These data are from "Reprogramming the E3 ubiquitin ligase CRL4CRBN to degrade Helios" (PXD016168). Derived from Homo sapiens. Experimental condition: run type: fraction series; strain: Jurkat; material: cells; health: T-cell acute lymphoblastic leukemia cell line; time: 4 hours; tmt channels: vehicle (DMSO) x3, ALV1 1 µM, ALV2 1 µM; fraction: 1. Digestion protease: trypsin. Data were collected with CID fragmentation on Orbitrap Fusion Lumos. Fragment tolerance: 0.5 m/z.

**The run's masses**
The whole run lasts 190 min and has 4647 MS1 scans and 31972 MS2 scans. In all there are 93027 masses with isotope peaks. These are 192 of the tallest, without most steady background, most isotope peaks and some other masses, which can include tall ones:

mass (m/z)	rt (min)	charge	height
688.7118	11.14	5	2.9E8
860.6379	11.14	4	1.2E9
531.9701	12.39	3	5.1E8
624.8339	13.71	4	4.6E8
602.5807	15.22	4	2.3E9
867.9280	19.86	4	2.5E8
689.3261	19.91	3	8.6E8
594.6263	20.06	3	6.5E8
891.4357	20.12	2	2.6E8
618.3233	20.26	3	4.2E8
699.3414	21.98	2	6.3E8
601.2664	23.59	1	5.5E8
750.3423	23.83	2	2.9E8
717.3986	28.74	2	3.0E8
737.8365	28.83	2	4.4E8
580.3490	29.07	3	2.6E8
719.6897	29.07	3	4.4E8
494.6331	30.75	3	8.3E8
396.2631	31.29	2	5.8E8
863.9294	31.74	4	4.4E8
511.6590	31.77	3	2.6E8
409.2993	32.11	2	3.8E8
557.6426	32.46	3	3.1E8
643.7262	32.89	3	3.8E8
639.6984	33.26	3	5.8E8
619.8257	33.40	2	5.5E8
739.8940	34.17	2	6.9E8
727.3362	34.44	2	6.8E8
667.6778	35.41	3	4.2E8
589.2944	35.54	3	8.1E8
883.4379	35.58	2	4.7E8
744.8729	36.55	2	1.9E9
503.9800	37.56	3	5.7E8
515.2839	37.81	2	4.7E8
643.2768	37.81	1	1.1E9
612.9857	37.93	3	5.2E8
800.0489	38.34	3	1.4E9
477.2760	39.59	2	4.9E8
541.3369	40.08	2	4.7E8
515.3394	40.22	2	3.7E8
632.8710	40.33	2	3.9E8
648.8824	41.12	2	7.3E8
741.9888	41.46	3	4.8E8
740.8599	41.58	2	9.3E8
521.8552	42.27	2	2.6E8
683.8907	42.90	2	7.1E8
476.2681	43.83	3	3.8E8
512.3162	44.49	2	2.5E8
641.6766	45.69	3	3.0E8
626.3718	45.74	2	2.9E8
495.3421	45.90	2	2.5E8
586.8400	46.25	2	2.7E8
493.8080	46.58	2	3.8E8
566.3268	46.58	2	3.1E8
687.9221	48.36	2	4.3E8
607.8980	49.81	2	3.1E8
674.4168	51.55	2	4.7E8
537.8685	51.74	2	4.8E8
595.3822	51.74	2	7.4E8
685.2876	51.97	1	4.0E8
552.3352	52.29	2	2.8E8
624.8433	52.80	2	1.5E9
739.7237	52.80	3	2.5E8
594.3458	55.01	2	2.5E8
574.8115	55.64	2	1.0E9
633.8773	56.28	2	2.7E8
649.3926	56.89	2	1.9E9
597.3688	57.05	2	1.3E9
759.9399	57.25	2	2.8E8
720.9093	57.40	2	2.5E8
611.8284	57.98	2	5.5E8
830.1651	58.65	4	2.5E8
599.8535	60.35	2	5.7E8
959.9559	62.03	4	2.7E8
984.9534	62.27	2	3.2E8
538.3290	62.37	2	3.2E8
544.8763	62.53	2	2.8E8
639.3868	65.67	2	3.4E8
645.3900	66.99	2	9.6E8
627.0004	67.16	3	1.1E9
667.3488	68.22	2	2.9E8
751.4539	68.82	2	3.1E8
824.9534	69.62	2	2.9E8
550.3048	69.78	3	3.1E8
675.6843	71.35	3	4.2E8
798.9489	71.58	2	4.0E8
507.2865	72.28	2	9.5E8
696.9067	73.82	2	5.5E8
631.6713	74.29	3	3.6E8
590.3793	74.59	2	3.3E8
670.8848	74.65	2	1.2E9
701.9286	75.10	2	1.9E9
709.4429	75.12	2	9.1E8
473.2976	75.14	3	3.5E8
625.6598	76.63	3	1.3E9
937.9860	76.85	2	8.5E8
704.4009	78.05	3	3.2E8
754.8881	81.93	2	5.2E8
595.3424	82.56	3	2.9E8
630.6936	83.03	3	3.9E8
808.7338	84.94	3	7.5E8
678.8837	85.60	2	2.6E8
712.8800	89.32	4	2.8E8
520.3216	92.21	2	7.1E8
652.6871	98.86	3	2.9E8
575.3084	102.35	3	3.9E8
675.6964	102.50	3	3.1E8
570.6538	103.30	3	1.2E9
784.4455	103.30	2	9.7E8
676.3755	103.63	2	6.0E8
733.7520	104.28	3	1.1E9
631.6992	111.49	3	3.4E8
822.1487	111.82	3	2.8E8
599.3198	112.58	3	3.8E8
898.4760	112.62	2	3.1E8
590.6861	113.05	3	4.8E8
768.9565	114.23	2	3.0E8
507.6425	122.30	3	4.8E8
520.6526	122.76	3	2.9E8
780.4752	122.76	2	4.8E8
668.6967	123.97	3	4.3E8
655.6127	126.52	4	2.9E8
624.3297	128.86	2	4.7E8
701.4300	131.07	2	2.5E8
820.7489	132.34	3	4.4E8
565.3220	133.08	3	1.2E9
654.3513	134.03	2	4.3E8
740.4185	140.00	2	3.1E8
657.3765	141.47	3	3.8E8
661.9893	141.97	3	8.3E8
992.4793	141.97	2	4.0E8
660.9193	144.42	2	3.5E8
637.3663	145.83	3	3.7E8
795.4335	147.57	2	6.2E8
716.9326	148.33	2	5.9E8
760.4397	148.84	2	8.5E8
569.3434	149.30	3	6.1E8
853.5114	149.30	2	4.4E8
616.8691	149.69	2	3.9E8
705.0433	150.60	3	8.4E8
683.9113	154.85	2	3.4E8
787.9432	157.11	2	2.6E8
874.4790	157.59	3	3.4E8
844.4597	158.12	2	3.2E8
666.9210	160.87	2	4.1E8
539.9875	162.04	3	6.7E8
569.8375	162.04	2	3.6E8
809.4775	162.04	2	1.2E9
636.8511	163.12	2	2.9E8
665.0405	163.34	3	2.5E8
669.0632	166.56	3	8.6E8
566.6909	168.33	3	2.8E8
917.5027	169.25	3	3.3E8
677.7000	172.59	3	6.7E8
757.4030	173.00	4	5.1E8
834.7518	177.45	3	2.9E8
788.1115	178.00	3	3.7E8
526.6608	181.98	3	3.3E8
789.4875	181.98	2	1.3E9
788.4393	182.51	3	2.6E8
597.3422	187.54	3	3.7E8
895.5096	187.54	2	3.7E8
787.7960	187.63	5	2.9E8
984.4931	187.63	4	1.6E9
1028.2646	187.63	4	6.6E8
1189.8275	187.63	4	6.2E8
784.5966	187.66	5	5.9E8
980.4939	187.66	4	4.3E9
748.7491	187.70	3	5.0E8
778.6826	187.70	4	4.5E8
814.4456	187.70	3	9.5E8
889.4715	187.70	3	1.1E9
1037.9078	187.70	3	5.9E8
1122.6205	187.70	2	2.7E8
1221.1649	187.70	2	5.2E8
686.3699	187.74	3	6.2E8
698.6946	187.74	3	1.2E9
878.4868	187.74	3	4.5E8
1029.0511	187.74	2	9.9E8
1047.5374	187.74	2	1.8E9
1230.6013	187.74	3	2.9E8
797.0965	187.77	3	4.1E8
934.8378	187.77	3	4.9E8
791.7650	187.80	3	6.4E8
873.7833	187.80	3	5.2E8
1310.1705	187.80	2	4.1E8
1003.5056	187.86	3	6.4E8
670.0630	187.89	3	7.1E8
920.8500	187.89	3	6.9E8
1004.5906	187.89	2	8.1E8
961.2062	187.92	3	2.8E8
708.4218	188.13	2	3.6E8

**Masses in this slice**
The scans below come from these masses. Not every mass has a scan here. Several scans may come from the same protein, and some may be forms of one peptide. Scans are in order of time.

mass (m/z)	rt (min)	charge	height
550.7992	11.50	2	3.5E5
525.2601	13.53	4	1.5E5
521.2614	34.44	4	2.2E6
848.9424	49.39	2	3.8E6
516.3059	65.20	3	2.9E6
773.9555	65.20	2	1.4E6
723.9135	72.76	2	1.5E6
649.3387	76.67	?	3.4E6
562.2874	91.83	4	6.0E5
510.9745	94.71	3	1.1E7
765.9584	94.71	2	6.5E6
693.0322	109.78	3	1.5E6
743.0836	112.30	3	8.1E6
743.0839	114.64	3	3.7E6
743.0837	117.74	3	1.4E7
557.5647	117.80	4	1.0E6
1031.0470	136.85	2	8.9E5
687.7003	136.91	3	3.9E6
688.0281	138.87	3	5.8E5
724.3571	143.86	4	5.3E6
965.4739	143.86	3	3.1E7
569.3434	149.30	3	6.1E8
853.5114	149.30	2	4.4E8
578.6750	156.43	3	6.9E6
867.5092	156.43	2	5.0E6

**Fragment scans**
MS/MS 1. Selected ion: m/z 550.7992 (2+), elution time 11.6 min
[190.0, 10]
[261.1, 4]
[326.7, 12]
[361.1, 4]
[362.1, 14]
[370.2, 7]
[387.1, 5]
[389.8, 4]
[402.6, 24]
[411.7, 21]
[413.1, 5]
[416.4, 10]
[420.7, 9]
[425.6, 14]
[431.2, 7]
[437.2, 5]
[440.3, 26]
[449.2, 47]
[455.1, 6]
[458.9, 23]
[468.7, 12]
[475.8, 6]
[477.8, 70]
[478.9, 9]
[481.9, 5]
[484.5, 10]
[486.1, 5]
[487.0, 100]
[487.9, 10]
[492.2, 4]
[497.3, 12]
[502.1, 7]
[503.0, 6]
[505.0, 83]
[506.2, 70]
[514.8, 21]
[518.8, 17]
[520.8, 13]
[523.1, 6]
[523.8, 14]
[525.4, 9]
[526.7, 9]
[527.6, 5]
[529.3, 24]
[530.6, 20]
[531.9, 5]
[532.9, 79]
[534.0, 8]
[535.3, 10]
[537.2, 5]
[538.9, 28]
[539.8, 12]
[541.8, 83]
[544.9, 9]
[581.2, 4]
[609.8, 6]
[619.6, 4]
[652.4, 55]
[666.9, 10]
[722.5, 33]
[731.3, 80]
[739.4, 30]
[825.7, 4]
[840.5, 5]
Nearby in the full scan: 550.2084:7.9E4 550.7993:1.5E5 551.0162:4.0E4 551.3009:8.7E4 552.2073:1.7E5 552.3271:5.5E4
Candidate: [TMT6plex]-VSHVSTGGGA
Confidence in the match: 0.99
Other contenders: none close
Source protein: Phosphoglycerate kinase 1 (PGK1, P00558) (or a close relative)
What each peak is: y4 = 261.1, y5 = 362.1, y6 = 449.2, b2 = 416.4, b4 = 652.4, b5 = 739.4, b6 = 840.5, b8 2+ = 477.8, y6-H2O = 431.2, b3-H2O = 535.3, a3 = 525.4, p-H2O 2+ = 541.8

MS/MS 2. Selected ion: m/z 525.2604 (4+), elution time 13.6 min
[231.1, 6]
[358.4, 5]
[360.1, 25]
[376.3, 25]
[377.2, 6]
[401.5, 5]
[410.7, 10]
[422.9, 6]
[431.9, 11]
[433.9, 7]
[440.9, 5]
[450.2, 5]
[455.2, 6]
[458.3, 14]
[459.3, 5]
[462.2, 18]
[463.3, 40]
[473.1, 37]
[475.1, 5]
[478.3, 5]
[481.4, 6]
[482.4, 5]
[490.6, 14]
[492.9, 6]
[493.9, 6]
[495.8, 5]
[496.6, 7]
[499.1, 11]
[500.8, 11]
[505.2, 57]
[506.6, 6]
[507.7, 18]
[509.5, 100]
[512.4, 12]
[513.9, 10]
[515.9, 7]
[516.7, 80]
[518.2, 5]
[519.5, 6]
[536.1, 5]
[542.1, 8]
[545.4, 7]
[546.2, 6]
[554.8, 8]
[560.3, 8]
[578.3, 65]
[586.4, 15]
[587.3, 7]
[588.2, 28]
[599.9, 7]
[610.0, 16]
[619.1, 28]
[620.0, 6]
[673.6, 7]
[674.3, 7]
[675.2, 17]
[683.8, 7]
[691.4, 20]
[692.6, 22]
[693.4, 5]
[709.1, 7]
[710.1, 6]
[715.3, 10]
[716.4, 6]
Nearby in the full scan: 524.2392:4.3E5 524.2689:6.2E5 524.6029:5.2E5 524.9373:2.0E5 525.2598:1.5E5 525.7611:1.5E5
Candidate: [TMT6plex]-LDQEM[Oxidation]EQLNHHTTTR
Confidence in the match: 0.99
Other contenders: none close
Source protein: DNA repair protein RAD50 (RAD50, Q92878)
What each peak is: y4 = 478.3, y8 2+ = 490.6, y10 2+ = 619.1, y11 2+ = 692.6, y11 3+ = 462.2, y12 3+ = 505.2, b2 = 458.3, b3 = 586.4, b4 = 715.3, b7 2+ = 560.3, y3-NH3 = 360.1, b2 isotope = 459.3, b3 isotope = 587.3, b4 isotope = 716.4

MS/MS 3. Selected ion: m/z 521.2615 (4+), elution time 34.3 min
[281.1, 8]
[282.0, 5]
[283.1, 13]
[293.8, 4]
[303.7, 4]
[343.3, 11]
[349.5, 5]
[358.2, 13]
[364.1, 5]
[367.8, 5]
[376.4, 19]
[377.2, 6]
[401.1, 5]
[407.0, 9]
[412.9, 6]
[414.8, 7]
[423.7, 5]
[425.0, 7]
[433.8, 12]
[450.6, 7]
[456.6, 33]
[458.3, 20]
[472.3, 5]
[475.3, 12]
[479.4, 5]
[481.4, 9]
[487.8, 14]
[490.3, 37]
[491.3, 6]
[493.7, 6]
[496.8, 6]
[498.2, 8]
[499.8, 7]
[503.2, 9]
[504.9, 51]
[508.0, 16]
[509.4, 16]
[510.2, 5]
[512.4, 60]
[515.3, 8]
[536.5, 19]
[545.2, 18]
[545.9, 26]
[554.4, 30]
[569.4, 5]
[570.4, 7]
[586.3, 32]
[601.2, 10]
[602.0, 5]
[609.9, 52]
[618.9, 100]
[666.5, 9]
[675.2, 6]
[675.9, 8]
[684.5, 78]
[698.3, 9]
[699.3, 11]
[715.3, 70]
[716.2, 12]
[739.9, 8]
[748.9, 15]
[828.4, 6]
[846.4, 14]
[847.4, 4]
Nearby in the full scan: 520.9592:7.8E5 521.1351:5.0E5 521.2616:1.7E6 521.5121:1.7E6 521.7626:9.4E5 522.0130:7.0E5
Relative to scan 2, this peptide measures about 16.00 Da lighter. The peaks in common include that scan's b2, b3, b4, y8 2+ and y10 2+. Moved by the same mass, divided by the ion's charge: scan 2's y11 2+ to 684.5, y11 3+ to 456.6.
Candidate: [TMT6plex]-LDQEMEQLNHHTTTR
Confidence in the match: 0.99
Other contenders: none close
Source protein: DNA repair protein RAD50 (RAD50, Q92878)
What each peak is: y7 2+ = 433.8, y8 2+ = 490.3, y9 2+ = 554.4, y10 2+ = 618.9, y11 2+ = 684.5, y11 3+ = 456.6, y12 2+ = 748.9, b1 = 343.3, b2 = 458.3, b3 = 586.3, b4 = 715.3, b5 = 846.4, b4-NH3 = 698.3, b5-H2O = 828.4, b4 isotope = 716.2, b5 isotope = 847.4

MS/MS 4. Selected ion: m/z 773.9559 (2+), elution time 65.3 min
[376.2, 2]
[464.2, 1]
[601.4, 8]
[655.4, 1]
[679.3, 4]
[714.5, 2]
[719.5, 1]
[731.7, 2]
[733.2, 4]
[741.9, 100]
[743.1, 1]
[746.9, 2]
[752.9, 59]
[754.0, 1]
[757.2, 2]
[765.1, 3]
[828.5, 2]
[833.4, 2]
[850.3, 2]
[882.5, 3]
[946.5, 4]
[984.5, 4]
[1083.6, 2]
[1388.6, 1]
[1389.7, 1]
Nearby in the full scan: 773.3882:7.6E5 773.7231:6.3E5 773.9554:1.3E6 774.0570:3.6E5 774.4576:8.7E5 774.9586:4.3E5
Candidate: [TMT6plex]-SM[Oxidation]VGVNLPQK[TMT6plex]
Confidence in the match: 0.90
Other contenders: none close
Source protein: Phosphoglycerate kinase 1 (PGK1, P00558)
What each peak is: y1 = 376.2, y3 = 601.4, y4 = 714.5, y5 = 828.5, y7 = 984.5, b2 = 464.2, b5 = 719.5, b6 = 833.4, b7 = 946.5, p-H2O 2+ = 765.1

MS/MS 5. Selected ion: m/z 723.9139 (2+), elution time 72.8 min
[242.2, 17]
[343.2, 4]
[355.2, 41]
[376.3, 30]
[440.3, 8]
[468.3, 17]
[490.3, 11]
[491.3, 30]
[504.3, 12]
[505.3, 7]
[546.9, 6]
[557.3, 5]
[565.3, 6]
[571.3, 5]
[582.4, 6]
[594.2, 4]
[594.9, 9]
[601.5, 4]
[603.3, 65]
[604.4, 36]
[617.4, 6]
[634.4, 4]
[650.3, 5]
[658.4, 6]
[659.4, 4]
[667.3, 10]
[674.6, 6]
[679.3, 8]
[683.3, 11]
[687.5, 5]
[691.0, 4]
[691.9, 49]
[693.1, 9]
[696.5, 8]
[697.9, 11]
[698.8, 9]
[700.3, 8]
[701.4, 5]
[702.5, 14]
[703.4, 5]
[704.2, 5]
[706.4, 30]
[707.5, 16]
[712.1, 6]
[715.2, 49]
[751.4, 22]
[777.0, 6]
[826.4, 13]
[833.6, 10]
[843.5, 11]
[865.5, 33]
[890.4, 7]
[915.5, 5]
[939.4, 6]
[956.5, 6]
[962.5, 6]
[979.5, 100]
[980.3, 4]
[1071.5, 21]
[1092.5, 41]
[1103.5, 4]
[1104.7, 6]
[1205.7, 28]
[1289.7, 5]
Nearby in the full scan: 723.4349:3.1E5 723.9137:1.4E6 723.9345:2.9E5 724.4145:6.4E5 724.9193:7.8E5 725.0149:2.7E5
Candidate: IQLINNM[Oxidation]LDK[TMT6plex]
Confidence in the match: 0.99
Other contenders: none close
Source protein: Phosphoglycerate kinase 1 (PGK1, P00558)
What each peak is: y1 = 376.3, y2 = 491.3, y4 = 751.4, y5 = 865.5, y6 = 979.5, y6 2+ = 490.3, y7 = 1092.5, y7 2+ = 546.9, y8 = 1205.7, y8 2+ = 603.3, y9 2+ = 667.3, b2 = 242.2, b3 = 355.2, b4 = 468.3, b5 = 582.4, b6 = 696.5, b7 = 843.5, b8 = 956.5, b9 = 1071.5, y6-NH3 = 962.5, b5-NH3 = 565.3, b6-NH3 = 679.3, b7-NH3 = 826.4, b8-NH3 = 939.4, a4 = 440.3, p-H2O 2+ = 715.2, y6 isotope = 980.3

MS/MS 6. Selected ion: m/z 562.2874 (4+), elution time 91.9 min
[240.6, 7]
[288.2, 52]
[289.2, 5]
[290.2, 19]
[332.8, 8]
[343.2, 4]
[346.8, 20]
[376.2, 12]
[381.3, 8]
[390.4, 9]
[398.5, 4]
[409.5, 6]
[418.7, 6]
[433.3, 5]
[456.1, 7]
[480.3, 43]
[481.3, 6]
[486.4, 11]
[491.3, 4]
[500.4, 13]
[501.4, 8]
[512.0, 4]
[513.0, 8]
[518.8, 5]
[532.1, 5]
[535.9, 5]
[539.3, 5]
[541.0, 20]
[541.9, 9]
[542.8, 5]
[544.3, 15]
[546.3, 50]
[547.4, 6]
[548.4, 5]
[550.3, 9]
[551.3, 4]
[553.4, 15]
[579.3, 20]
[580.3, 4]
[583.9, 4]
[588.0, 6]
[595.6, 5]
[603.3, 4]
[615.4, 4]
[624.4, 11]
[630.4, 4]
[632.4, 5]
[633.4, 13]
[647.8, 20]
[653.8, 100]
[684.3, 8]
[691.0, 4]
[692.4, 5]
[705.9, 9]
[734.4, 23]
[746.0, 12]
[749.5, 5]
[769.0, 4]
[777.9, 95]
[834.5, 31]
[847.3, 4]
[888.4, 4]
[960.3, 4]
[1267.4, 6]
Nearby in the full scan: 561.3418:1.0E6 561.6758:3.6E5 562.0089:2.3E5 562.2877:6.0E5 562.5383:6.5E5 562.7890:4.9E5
Candidate: [TMT6plex]-IHVLSGYLM[Oxidation]C[Carbamidomethyl]SHAEDLR
Confidence in the match: 0.99
Other contenders: none close
Source protein: WD repeat-containing protein 26 (WDR26, Q9H7D7)
What each peak is: y2 = 288.2, y4 = 532.1, y5 = 603.3, y10 2+ = 624.4, y11 2+ = 705.9, y12 2+ = 734.4, y13 2+ = 777.9, y14 2+ = 834.5, b1 = 343.2, b2 = 480.3, b2 2+ = 240.6, b3 = 579.3, b3 2+ = 290.2, b4 = 692.4, b4 2+ = 346.8, b5 2+ = 390.4, b6 2+ = 418.7, b7 2+ = 500.4, b9 2+ = 630.4, b15 3+ = 653.8, b5-H2O 2+ = 381.3, b2 isotope = 481.3, b3 isotope = 580.3

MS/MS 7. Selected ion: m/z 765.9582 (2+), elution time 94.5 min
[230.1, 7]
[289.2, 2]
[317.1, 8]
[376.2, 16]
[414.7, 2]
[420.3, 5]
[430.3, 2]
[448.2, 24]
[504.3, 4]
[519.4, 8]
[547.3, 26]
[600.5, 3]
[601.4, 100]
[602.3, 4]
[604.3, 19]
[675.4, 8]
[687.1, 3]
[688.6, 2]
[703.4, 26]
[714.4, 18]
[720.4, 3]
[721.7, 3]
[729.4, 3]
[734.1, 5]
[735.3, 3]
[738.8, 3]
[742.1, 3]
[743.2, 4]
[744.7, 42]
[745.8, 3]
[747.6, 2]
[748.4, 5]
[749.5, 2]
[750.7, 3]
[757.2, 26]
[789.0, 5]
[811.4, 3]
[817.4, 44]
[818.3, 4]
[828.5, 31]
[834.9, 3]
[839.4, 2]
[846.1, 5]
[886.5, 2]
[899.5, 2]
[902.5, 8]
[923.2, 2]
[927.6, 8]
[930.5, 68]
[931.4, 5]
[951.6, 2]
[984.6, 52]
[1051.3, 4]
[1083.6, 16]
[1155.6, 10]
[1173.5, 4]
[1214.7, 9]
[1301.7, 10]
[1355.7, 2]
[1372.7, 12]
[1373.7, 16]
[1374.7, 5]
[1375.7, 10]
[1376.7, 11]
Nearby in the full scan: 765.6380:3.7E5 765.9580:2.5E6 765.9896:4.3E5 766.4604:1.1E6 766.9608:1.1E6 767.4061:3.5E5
Against scan 4, this peptide measures about 16.00 Da lighter. Recurring here: that scan's y1, y3, y4, y5 and y7. Moved by the same mass: scan 4's b2 to 448.2, b5 to 703.4, b6 to 817.4, b7 to 930.5.
Candidate: [TMT6plex]-SMVGVNLPQK[TMT6plex]
Confidence in the match: 0.99
Other contenders: none close
Source protein: Phosphoglycerate kinase 1 (PGK1, P00558)
What each peak is: y1 = 376.2, y2 = 504.3, y3 = 601.4, y4 = 714.4, y5 = 828.5, y5 2+ = 414.7, y6 = 927.6, y7 = 984.6, y8 = 1083.6, y9 = 1214.7, b1 = 317.1, b2 = 448.2, b3 = 547.3, b4 = 604.3, b5 = 703.4, b6 = 817.4, b7 = 930.5, b9 = 1155.6, y5-NH3 = 811.4, b2-H2O = 430.3, a1 = 289.2, a2 = 420.3, a3 = 519.4, a5 = 675.4, a7 = 902.5, p-H2O 2+ = 757.2, y3 isotope = 602.3, b6 isotope = 818.3, b7 isotope = 931.4

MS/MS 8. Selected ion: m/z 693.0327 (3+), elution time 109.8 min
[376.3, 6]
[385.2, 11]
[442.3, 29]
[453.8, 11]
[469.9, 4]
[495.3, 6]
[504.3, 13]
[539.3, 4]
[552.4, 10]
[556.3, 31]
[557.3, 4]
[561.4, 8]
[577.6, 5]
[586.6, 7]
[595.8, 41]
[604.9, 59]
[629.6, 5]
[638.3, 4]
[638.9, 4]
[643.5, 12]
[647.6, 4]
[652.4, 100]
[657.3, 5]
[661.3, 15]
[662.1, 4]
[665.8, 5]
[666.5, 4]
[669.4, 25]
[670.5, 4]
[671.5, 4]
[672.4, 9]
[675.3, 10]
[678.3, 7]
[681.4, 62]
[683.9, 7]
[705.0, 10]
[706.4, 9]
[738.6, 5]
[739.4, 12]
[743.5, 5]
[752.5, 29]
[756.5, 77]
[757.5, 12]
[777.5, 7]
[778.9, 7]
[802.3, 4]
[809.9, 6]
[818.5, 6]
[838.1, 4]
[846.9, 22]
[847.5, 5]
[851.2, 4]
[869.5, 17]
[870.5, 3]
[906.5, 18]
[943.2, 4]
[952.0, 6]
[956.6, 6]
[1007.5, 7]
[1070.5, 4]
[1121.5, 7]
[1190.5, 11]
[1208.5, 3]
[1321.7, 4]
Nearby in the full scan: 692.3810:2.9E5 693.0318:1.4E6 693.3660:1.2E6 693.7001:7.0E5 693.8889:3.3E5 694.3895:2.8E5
Candidate: [TMT6plex]-LDTM[Oxidation]AETNSISLNGPLR
Confidence in the match: 0.99
Other contenders: none close
Source protein: Sperm-associated antigen 5 (SPAG5, Q96R06)
What each peak is: y3 = 385.2, y4 = 442.3, y5 = 556.3, y6 = 669.4, y7 = 756.5, y8 = 869.5, y9 = 956.6, y10 = 1070.5, y11 2+ = 586.6, b4 = 706.4, b5 = 777.5, b6 = 906.5, b6 2+ = 453.8, b7 = 1007.5, b7 2+ = 504.3, b8 = 1121.5, b8 2+ = 561.4, b9 = 1208.5, b9 2+ = 604.9, b10 = 1321.7, b10 2+ = 661.3, b11 2+ = 705.0, b13 2+ = 818.5, b14 2+ = 846.9, b16 2+ = 952.0, y5-NH3 = 539.3, y7-NH3 = 739.4, b8-H2O 2+ = 552.4, b9-H2O = 1190.5, b9-H2O 2+ = 595.8, b12-H2O 2+ = 752.5, b10-H2O 2+ or y6-NH3 = 652.4, y5 isotope = 557.3, y6 isotope = 670.5, y7 isotope = 757.5, y8 isotope = 870.5

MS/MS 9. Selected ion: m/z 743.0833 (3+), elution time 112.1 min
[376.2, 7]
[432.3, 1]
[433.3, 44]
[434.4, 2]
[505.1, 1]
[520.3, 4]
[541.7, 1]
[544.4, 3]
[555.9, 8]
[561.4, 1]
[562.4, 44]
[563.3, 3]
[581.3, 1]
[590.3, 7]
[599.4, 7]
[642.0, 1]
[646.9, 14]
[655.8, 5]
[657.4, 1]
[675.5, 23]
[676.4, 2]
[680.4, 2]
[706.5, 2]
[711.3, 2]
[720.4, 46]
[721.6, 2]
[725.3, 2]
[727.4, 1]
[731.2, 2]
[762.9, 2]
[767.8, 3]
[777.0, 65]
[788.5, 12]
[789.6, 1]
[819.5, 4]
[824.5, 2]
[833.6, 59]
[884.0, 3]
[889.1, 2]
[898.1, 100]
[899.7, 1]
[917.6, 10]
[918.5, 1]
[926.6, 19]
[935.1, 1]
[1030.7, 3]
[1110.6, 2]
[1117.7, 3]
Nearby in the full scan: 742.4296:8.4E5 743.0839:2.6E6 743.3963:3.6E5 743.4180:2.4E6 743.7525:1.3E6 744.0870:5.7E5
Candidate: [TMT6plex]-VS[Formyl]HVSTGGGASLELLEGK[TMT6plex]
Confidence in the match: 0.75
Other contenders: [TMT6plex]-VSHVS[Formyl]TGGGASLELLEGK[TMT6plex] [0.05]
Source protein: Phosphoglycerate kinase 1 (PGK1, P00558) (or a close relative)
What each peak is under the best match: y1 = 376.2, y2 = 433.3, y3 = 562.4, y4 = 675.5, y5 = 788.5, y6 = 917.6, y7 = 1030.7, y8 = 1117.7, b9 2+ = 520.3, b10 = 1110.6, b10 2+ = 555.9, b11 2+ = 599.4, b12 2+ = 655.8, b13 2+ = 720.4, b14 2+ = 777.0, b15 2+ = 833.6, b16 2+ = 898.1, b17 2+ = 926.6, y3-H2O = 544.4, b11-H2O 2+ = 590.3, b12-H2O 2+ = 646.9, b13-H2O 2+ = 711.3, y2 isotope = 434.4, y4 isotope = 676.4, y5 isotope = 789.6, y6 isotope = 918.5

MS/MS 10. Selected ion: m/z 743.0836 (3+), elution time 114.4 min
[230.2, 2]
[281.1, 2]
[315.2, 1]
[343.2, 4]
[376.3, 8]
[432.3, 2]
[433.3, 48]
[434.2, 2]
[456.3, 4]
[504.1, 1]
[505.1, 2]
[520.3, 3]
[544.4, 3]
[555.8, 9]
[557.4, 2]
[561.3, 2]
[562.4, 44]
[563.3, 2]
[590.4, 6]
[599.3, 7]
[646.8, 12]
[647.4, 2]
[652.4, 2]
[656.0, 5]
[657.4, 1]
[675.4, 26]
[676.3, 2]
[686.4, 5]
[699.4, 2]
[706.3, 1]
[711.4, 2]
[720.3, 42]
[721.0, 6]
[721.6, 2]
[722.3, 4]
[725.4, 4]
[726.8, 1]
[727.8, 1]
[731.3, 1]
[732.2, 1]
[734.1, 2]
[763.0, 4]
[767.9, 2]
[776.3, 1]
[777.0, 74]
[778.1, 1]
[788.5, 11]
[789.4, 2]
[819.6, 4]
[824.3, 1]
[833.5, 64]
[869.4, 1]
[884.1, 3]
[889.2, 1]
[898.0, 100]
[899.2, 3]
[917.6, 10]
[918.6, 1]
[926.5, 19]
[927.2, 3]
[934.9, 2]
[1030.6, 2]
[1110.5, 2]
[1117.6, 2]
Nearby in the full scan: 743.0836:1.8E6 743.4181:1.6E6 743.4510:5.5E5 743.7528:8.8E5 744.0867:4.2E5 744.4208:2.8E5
Candidate: [TMT6plex]-VSHVS[Formyl]TGGGASLELLEGK[TMT6plex]
Confidence in the match: 0.35
Other contenders: [TMT6plex]-VSHVST[Formyl]GGGASLELLEGK[TMT6plex] [0.30]; [TMT6plex]-VS[Formyl]HVSTGGGASLELLEGK[TMT6plex] [0.20]
Source protein: Phosphoglycerate kinase 1 (PGK1, P00558) (or a close relative)
What each peak is under the best match: y1 = 376.3, y2 = 433.3, y3 = 562.4, y4 = 675.4, y5 = 788.5, y6 = 917.6, y7 = 1030.6, y8 = 1117.6, b4 = 652.4, b9 2+ = 520.3, b10 = 1110.5, b10 2+ = 555.8, b11 2+ = 599.3, b12 2+ = 656.0, b13 2+ = 720.3, b14 2+ = 777.0, b15 2+ = 833.5, b16 2+ = 898.0, b17 2+ = 926.5, y3-H2O = 544.4, b11-H2O 2+ = 590.4, b12-H2O 2+ = 646.8, b14-H2O 2+ = 767.9, y2 isotope = 434.2, y3 isotope = 563.3, y4 isotope = 676.3, y5 isotope = 789.4, y6 isotope = 918.6

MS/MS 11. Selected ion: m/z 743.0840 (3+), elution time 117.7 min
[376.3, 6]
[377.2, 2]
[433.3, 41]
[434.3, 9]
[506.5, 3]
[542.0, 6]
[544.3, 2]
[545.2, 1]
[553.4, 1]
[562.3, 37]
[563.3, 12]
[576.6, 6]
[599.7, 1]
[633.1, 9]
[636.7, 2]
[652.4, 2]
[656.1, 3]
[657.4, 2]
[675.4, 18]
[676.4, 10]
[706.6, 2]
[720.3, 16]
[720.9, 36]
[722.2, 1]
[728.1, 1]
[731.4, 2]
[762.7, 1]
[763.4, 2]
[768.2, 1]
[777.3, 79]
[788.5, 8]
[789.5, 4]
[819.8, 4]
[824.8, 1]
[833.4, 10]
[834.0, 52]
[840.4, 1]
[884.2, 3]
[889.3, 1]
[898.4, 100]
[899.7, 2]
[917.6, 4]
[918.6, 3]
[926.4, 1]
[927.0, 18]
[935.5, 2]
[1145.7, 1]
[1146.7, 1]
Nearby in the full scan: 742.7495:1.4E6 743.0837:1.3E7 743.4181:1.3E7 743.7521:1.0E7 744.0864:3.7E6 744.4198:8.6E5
Candidate: [TMT6plex]-VSHVSTGGGAS[Formyl]LELLEGK[TMT6plex]
Confidence in the match: 0.85
Other contenders: none close
Source protein: Phosphoglycerate kinase 1 (PGK1, P00558) (or a close relative)
What each peak is: y1 = 376.3, y2 = 433.3, y3 = 562.3, y4 = 675.4, y5 = 788.5, y6 = 917.6, b4 = 652.4, b9 2+ = 506.5, b10 2+ = 542.0, b12 2+ = 656.1, b13 2+ = 720.3, b14 2+ = 777.3, b15 2+ = 833.4, b16 2+ = 898.4, y3-H2O = 544.3, y1 isotope = 377.2, y2 isotope = 434.3, y3-H2O isotope = 545.2, y3 isotope = 563.3, y4 isotope = 676.4, y5 isotope = 789.5

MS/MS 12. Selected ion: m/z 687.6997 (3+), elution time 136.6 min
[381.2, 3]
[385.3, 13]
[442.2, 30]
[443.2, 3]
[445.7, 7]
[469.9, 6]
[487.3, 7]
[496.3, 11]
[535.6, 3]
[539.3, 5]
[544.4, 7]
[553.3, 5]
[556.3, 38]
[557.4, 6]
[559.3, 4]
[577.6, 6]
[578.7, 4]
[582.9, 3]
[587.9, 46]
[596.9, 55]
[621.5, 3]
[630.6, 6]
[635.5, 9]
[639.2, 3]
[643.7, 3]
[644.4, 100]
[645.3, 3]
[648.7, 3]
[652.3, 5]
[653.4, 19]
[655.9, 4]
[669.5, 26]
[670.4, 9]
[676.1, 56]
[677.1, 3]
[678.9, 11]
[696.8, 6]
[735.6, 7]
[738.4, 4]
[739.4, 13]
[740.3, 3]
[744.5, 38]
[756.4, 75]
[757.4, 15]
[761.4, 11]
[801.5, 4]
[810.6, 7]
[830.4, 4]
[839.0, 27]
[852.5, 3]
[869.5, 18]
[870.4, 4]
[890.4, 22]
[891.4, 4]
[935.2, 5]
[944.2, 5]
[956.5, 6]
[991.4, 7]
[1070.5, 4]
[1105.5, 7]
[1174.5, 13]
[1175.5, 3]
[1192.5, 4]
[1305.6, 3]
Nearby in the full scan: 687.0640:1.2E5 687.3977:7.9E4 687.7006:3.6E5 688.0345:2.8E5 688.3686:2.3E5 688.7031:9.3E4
Against scan 8, this peptide measures about 16.00 Da lighter. Recurring here: that scan's y3, y4, y5, y6, y7, y8, y9 and y10. Moved by the same mass, divided by the ion's charge: that scan's b5 to 761.4, b6 to 890.4, b7 to 991.4, b7 2+ to 496.3, b8 to 1105.5.
Candidate: [TMT6plex]-LDTMAETNSISLNGPLR
Confidence in the match: 0.99
Other contenders: none close
Source protein: Sperm-associated antigen 5 (SPAG5, Q96R06)
What each peak is: y3 = 385.3, y4 = 442.2, y5 = 556.3, y6 = 669.5, y7 = 756.4, y8 = 869.5, y9 = 956.5, y10 = 1070.5, b3 = 559.3, b5 = 761.4, b6 = 890.4, b7 = 991.4, b7 2+ = 496.3, b8 = 1105.5, b8 2+ = 553.3, b9 = 1192.5, b9 2+ = 596.9, b10 = 1305.6, b10 2+ = 653.4, b11 2+ = 696.8, b13 2+ = 810.6, b14 2+ = 839.0, y6-NH3 = 652.3, y7-H2O = 738.4, y7-NH3 = 739.4, y8-NH3 = 852.5, b9-H2O = 1174.5, b9-H2O 2+ = 587.9, b10-H2O 2+ = 644.4, b12-H2O 2+ = 744.5, y4 isotope = 443.2, y5 isotope = 557.4, y6 isotope = 670.4, y7-NH3 isotope = 740.3, y7 isotope = 757.4, y8 isotope = 870.4, b6 isotope = 891.4

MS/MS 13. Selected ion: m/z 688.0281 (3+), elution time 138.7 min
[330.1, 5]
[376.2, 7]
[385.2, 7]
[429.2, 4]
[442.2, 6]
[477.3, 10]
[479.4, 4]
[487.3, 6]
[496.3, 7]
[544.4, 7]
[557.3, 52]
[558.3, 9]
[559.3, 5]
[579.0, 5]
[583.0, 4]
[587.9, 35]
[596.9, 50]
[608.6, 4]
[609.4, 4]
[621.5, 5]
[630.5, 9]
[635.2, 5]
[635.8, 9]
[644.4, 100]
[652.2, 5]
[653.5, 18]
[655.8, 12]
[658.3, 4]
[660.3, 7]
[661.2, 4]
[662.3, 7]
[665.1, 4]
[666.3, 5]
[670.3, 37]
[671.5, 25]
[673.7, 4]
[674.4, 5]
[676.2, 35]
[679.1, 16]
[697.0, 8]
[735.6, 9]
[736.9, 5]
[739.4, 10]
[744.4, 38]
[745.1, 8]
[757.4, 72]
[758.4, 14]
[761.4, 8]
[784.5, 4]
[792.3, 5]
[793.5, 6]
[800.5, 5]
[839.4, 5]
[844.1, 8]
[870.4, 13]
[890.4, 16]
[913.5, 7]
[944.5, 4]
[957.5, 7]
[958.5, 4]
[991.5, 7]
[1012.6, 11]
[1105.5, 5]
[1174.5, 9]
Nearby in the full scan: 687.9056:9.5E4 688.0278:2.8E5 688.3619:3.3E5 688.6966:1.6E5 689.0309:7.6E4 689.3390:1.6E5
Against scan 12, the neutral mass is about 0.99 Da heavier. Recurring here: scan 12's b7, b8, b9 2+, b10 2+, b11 2+, b14 2+, y3 and y4.
Candidate: [TMT6plex]-LDTMAETNSISLN[Deamidated]GPLR
Confidence in the match: 0.98
Other contenders: none close
Source protein: Sperm-associated antigen 5 (SPAG5, Q96R06)
What each peak is: y3 = 385.2, y4 = 442.2, y5 = 557.3, y6 = 670.3, y7 = 757.4, y8 = 870.4, y9 = 957.5, y9 2+ = 479.4, b5 = 761.4, b6 = 890.4, b7 = 991.5, b8 = 1105.5, b9 2+ = 596.9, b10 2+ = 653.5, b11 2+ = 697.0, b14 2+ = 839.4, b16 2+ = 944.5, y7-H2O = 739.4, b9-H2O = 1174.5, b9-H2O 2+ = 587.9, b10-H2O 2+ = 644.4, b12-H2O 2+ = 744.4, y5 isotope = 558.3, y7 isotope = 758.4, y9 isotope = 958.5

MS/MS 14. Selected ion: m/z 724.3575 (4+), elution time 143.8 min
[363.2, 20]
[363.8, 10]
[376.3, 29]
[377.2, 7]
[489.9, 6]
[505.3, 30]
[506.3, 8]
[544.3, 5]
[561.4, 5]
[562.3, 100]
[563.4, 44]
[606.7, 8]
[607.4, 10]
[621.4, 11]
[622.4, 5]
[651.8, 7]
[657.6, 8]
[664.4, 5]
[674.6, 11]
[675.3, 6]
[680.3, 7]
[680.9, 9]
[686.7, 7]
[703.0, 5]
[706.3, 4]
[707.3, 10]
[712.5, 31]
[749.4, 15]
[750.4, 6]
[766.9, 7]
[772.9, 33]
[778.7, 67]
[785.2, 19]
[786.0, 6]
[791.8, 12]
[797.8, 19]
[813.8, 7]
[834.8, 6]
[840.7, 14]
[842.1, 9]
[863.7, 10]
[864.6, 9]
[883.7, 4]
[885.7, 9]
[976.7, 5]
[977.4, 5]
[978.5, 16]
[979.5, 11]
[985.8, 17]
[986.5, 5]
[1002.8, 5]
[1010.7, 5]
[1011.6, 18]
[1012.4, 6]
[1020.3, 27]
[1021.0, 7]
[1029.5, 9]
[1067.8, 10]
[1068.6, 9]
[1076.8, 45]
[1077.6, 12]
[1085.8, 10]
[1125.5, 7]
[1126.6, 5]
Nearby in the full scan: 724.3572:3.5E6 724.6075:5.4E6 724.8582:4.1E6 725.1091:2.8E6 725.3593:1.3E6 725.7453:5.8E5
Candidate: [TMT6plex]-FMIQGGDFSNQNGTGGESIYGEK[TMT6plex]
Confidence in the match: 0.99
Other contenders: none close
Source protein: Peptidyl-prolyl cis-trans isomerase D (PPID, Q08752)
What each peak is: y1 = 376.3, y2 = 505.3, y3 = 562.3, y4 2+ = 363.2, y14 2+ = 842.1, y15 2+ = 885.7, b3 = 621.4, b4 = 749.4, b7 = 978.5, b8 = 1125.5, b17 2+ = 985.8, b19 2+ = 1085.8, y3-H2O = 544.3, b19-H2O 2+ = 1076.8, y13 2+ or b12 2+ = 785.2, y2 isotope = 506.3, y3 isotope = 563.4, b3 isotope = 622.4, b4 isotope = 750.4, b7 isotope = 979.5, b8 isotope = 1126.6

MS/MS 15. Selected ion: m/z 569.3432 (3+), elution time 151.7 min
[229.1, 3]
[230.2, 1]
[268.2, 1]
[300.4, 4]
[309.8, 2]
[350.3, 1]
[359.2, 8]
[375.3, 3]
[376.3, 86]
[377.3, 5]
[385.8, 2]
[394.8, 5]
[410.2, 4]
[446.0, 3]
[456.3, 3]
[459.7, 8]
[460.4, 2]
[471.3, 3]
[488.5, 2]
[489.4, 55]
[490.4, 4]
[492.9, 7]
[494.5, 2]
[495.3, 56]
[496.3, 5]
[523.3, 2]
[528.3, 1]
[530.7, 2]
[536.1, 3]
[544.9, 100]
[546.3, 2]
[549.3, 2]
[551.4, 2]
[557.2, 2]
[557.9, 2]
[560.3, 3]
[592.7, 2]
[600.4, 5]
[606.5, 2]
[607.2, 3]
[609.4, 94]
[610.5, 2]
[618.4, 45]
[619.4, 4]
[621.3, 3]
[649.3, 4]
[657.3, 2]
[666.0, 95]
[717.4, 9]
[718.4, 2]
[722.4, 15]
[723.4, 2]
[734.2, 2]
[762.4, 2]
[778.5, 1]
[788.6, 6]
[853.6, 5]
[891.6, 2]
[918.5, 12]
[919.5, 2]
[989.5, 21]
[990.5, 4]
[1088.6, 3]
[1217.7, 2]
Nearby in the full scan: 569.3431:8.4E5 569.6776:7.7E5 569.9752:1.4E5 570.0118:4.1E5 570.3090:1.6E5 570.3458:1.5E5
Candidate: [TMT6plex]-YSLEPVAVELK[TMT6plex]
Confidence in the match: 0.99
Other contenders: none close
Source protein: Phosphoglycerate kinase 1 (PGK1, P00558)
What each peak is: y1 = 376.3, y2 = 489.4, y3 = 618.4, y4 = 717.4, y5 = 788.6, y5 2+ = 394.8, y7 2+ = 492.9, b4 = 722.4, b5 2+ = 410.2, b6 = 918.5, b6 2+ = 459.7, b7 = 989.5, b7 2+ = 495.3, b8 = 1088.6, b8 2+ = 544.9, b9 = 1217.7, b9 2+ = 609.4, b10 2+ = 666.0, y2-H2O = 471.3, y5-H2O 2+ = 385.8, y1 isotope = 377.3, y2 isotope = 490.4, y3 isotope = 619.4, y4 isotope = 718.4, b4 isotope = 723.4, b6 isotope = 919.5, b7 isotope = 990.5

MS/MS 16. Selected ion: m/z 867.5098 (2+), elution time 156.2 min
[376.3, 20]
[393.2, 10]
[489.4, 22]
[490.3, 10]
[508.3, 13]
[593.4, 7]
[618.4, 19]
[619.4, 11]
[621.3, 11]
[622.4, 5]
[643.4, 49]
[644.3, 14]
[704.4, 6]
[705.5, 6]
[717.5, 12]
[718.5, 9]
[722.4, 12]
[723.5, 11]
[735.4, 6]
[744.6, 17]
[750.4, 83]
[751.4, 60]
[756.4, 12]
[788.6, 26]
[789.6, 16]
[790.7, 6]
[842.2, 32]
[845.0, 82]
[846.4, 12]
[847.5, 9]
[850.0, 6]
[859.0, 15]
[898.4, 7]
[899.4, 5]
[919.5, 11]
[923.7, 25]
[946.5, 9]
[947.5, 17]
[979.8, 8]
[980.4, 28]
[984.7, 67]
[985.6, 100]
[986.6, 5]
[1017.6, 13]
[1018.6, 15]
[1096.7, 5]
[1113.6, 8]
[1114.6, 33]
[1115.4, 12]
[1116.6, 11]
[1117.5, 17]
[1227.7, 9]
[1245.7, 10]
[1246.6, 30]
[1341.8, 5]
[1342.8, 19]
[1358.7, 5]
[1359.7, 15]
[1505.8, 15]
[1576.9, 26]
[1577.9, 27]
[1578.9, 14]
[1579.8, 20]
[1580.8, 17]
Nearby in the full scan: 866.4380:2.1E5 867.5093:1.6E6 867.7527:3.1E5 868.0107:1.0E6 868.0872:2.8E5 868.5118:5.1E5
Against scan 15, the neutral mass is about 28.00 Da heavier. Recurring here: scan 15's y1, y2, y3, y4 and y5. Shifted by that mass: scan 15's b4 to 750.4, b6 to 946.5, b7 to 1017.6, b9 to 1245.7.
Candidate: [TMT6plex]-YS[Formyl]LEPVAVELK[TMT6plex]
Confidence in the match: 0.90
Other contenders: none close
Source protein: Phosphoglycerate kinase 1 (PGK1, P00558)
What each peak is: y1 = 376.3, y2 = 489.4, y3 = 618.4, y4 = 717.5, y5 = 788.6, y7 = 984.7, y8 = 1113.6, y10 = 1341.8, b1 = 393.2, b2 = 508.3, b3 = 621.3, b4 = 750.4, b5 = 847.5, b6 = 946.5, b7 = 1017.6, b9 = 1245.7, b10 = 1358.7, y8-NH3 = 1096.7, b9-H2O = 1227.7, a3 = 593.4, a4 = 722.4, b3 isotope = 622.4, y5 isotope = 789.6

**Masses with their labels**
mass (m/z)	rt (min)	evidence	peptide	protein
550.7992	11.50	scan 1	[TMT6plex]-VSHVSTGGGA	PGK1 (or a close relative)
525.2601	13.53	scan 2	[TMT6plex]-LDQEM[Oxidation]EQLNHHTTTR	RAD50
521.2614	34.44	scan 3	[TMT6plex]-LDQEMEQLNHHTTTR	RAD50
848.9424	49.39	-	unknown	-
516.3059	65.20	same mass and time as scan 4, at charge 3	[TMT6plex]-SM[Oxidation]VGVNLPQK[TMT6plex]	PGK1
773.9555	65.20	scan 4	[TMT6plex]-SM[Oxidation]VGVNLPQK[TMT6plex]	PGK1
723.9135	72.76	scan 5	IQLINNM[Oxidation]LDK[TMT6plex]	PGK1
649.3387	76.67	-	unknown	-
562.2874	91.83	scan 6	[TMT6plex]-IHVLSGYLM[Oxidation]C[Carbamidomethyl]SHAEDLR	WDR26
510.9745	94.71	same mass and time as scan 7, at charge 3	[TMT6plex]-SMVGVNLPQK[TMT6plex]	PGK1
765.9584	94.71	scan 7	[TMT6plex]-SMVGVNLPQK[TMT6plex]	PGK1
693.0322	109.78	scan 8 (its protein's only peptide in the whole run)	[TMT6plex]-LDTM[Oxidation]AETNSISLNGPLR	SPAG5 (rests on one peptide)
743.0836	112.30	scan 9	[TMT6plex]-VS[Formyl]HVSTGGGASLELLEGK[TMT6plex] (site uncertain)	PGK1 (or a close relative)
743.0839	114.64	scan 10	[TMT6plex]-VSHVS[Formyl]TGGGASLELLEGK[TMT6plex] (site uncertain)	PGK1 (or a close relative)
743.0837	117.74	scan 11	[TMT6plex]-VSHVSTGGGAS[Formyl]LELLEGK[TMT6plex]	PGK1 (or a close relative)
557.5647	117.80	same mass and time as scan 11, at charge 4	[TMT6plex]-VSHVSTGGGAS[Formyl]LELLEGK[TMT6plex]	PGK1 (or a close relative)
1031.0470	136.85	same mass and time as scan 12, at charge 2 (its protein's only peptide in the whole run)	[TMT6plex]-LDTMAETNSISLNGPLR	SPAG5 (rests on one peptide)
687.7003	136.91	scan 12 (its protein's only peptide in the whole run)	[TMT6plex]-LDTMAETNSISLNGPLR	SPAG5 (rests on one peptide)
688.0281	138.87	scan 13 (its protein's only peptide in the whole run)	[TMT6plex]-LDTMAETNSISLN[Deamidated]GPLR	SPAG5 (rests on one peptide)
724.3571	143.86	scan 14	[TMT6plex]-FMIQGGDFSNQNGTGGESIYGEK[TMT6plex]	PPID
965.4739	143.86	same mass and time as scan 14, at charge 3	[TMT6plex]-FMIQGGDFSNQNGTGGESIYGEK[TMT6plex]	PPID
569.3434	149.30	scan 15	[TMT6plex]-YSLEPVAVELK[TMT6plex]	PGK1
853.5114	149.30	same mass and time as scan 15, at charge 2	[TMT6plex]-YSLEPVAVELK[TMT6plex]	PGK1
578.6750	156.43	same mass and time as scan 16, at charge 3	[TMT6plex]-YS[Formyl]LEPVAVELK[TMT6plex]	PGK1
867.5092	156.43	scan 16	[TMT6plex]-YS[Formyl]LEPVAVELK[TMT6plex]	PGK1

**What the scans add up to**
- Scans 1, 4, 5, 7, 9, 10, 11, 15 and 16: 5 peptides of Phosphoglycerate kinase 1 (PGK1, P00558). These scans cover residues 76-86, 175-184, 221-230 and 389-406 of its 417 residues. 2 of the peptides could also come from a close relative.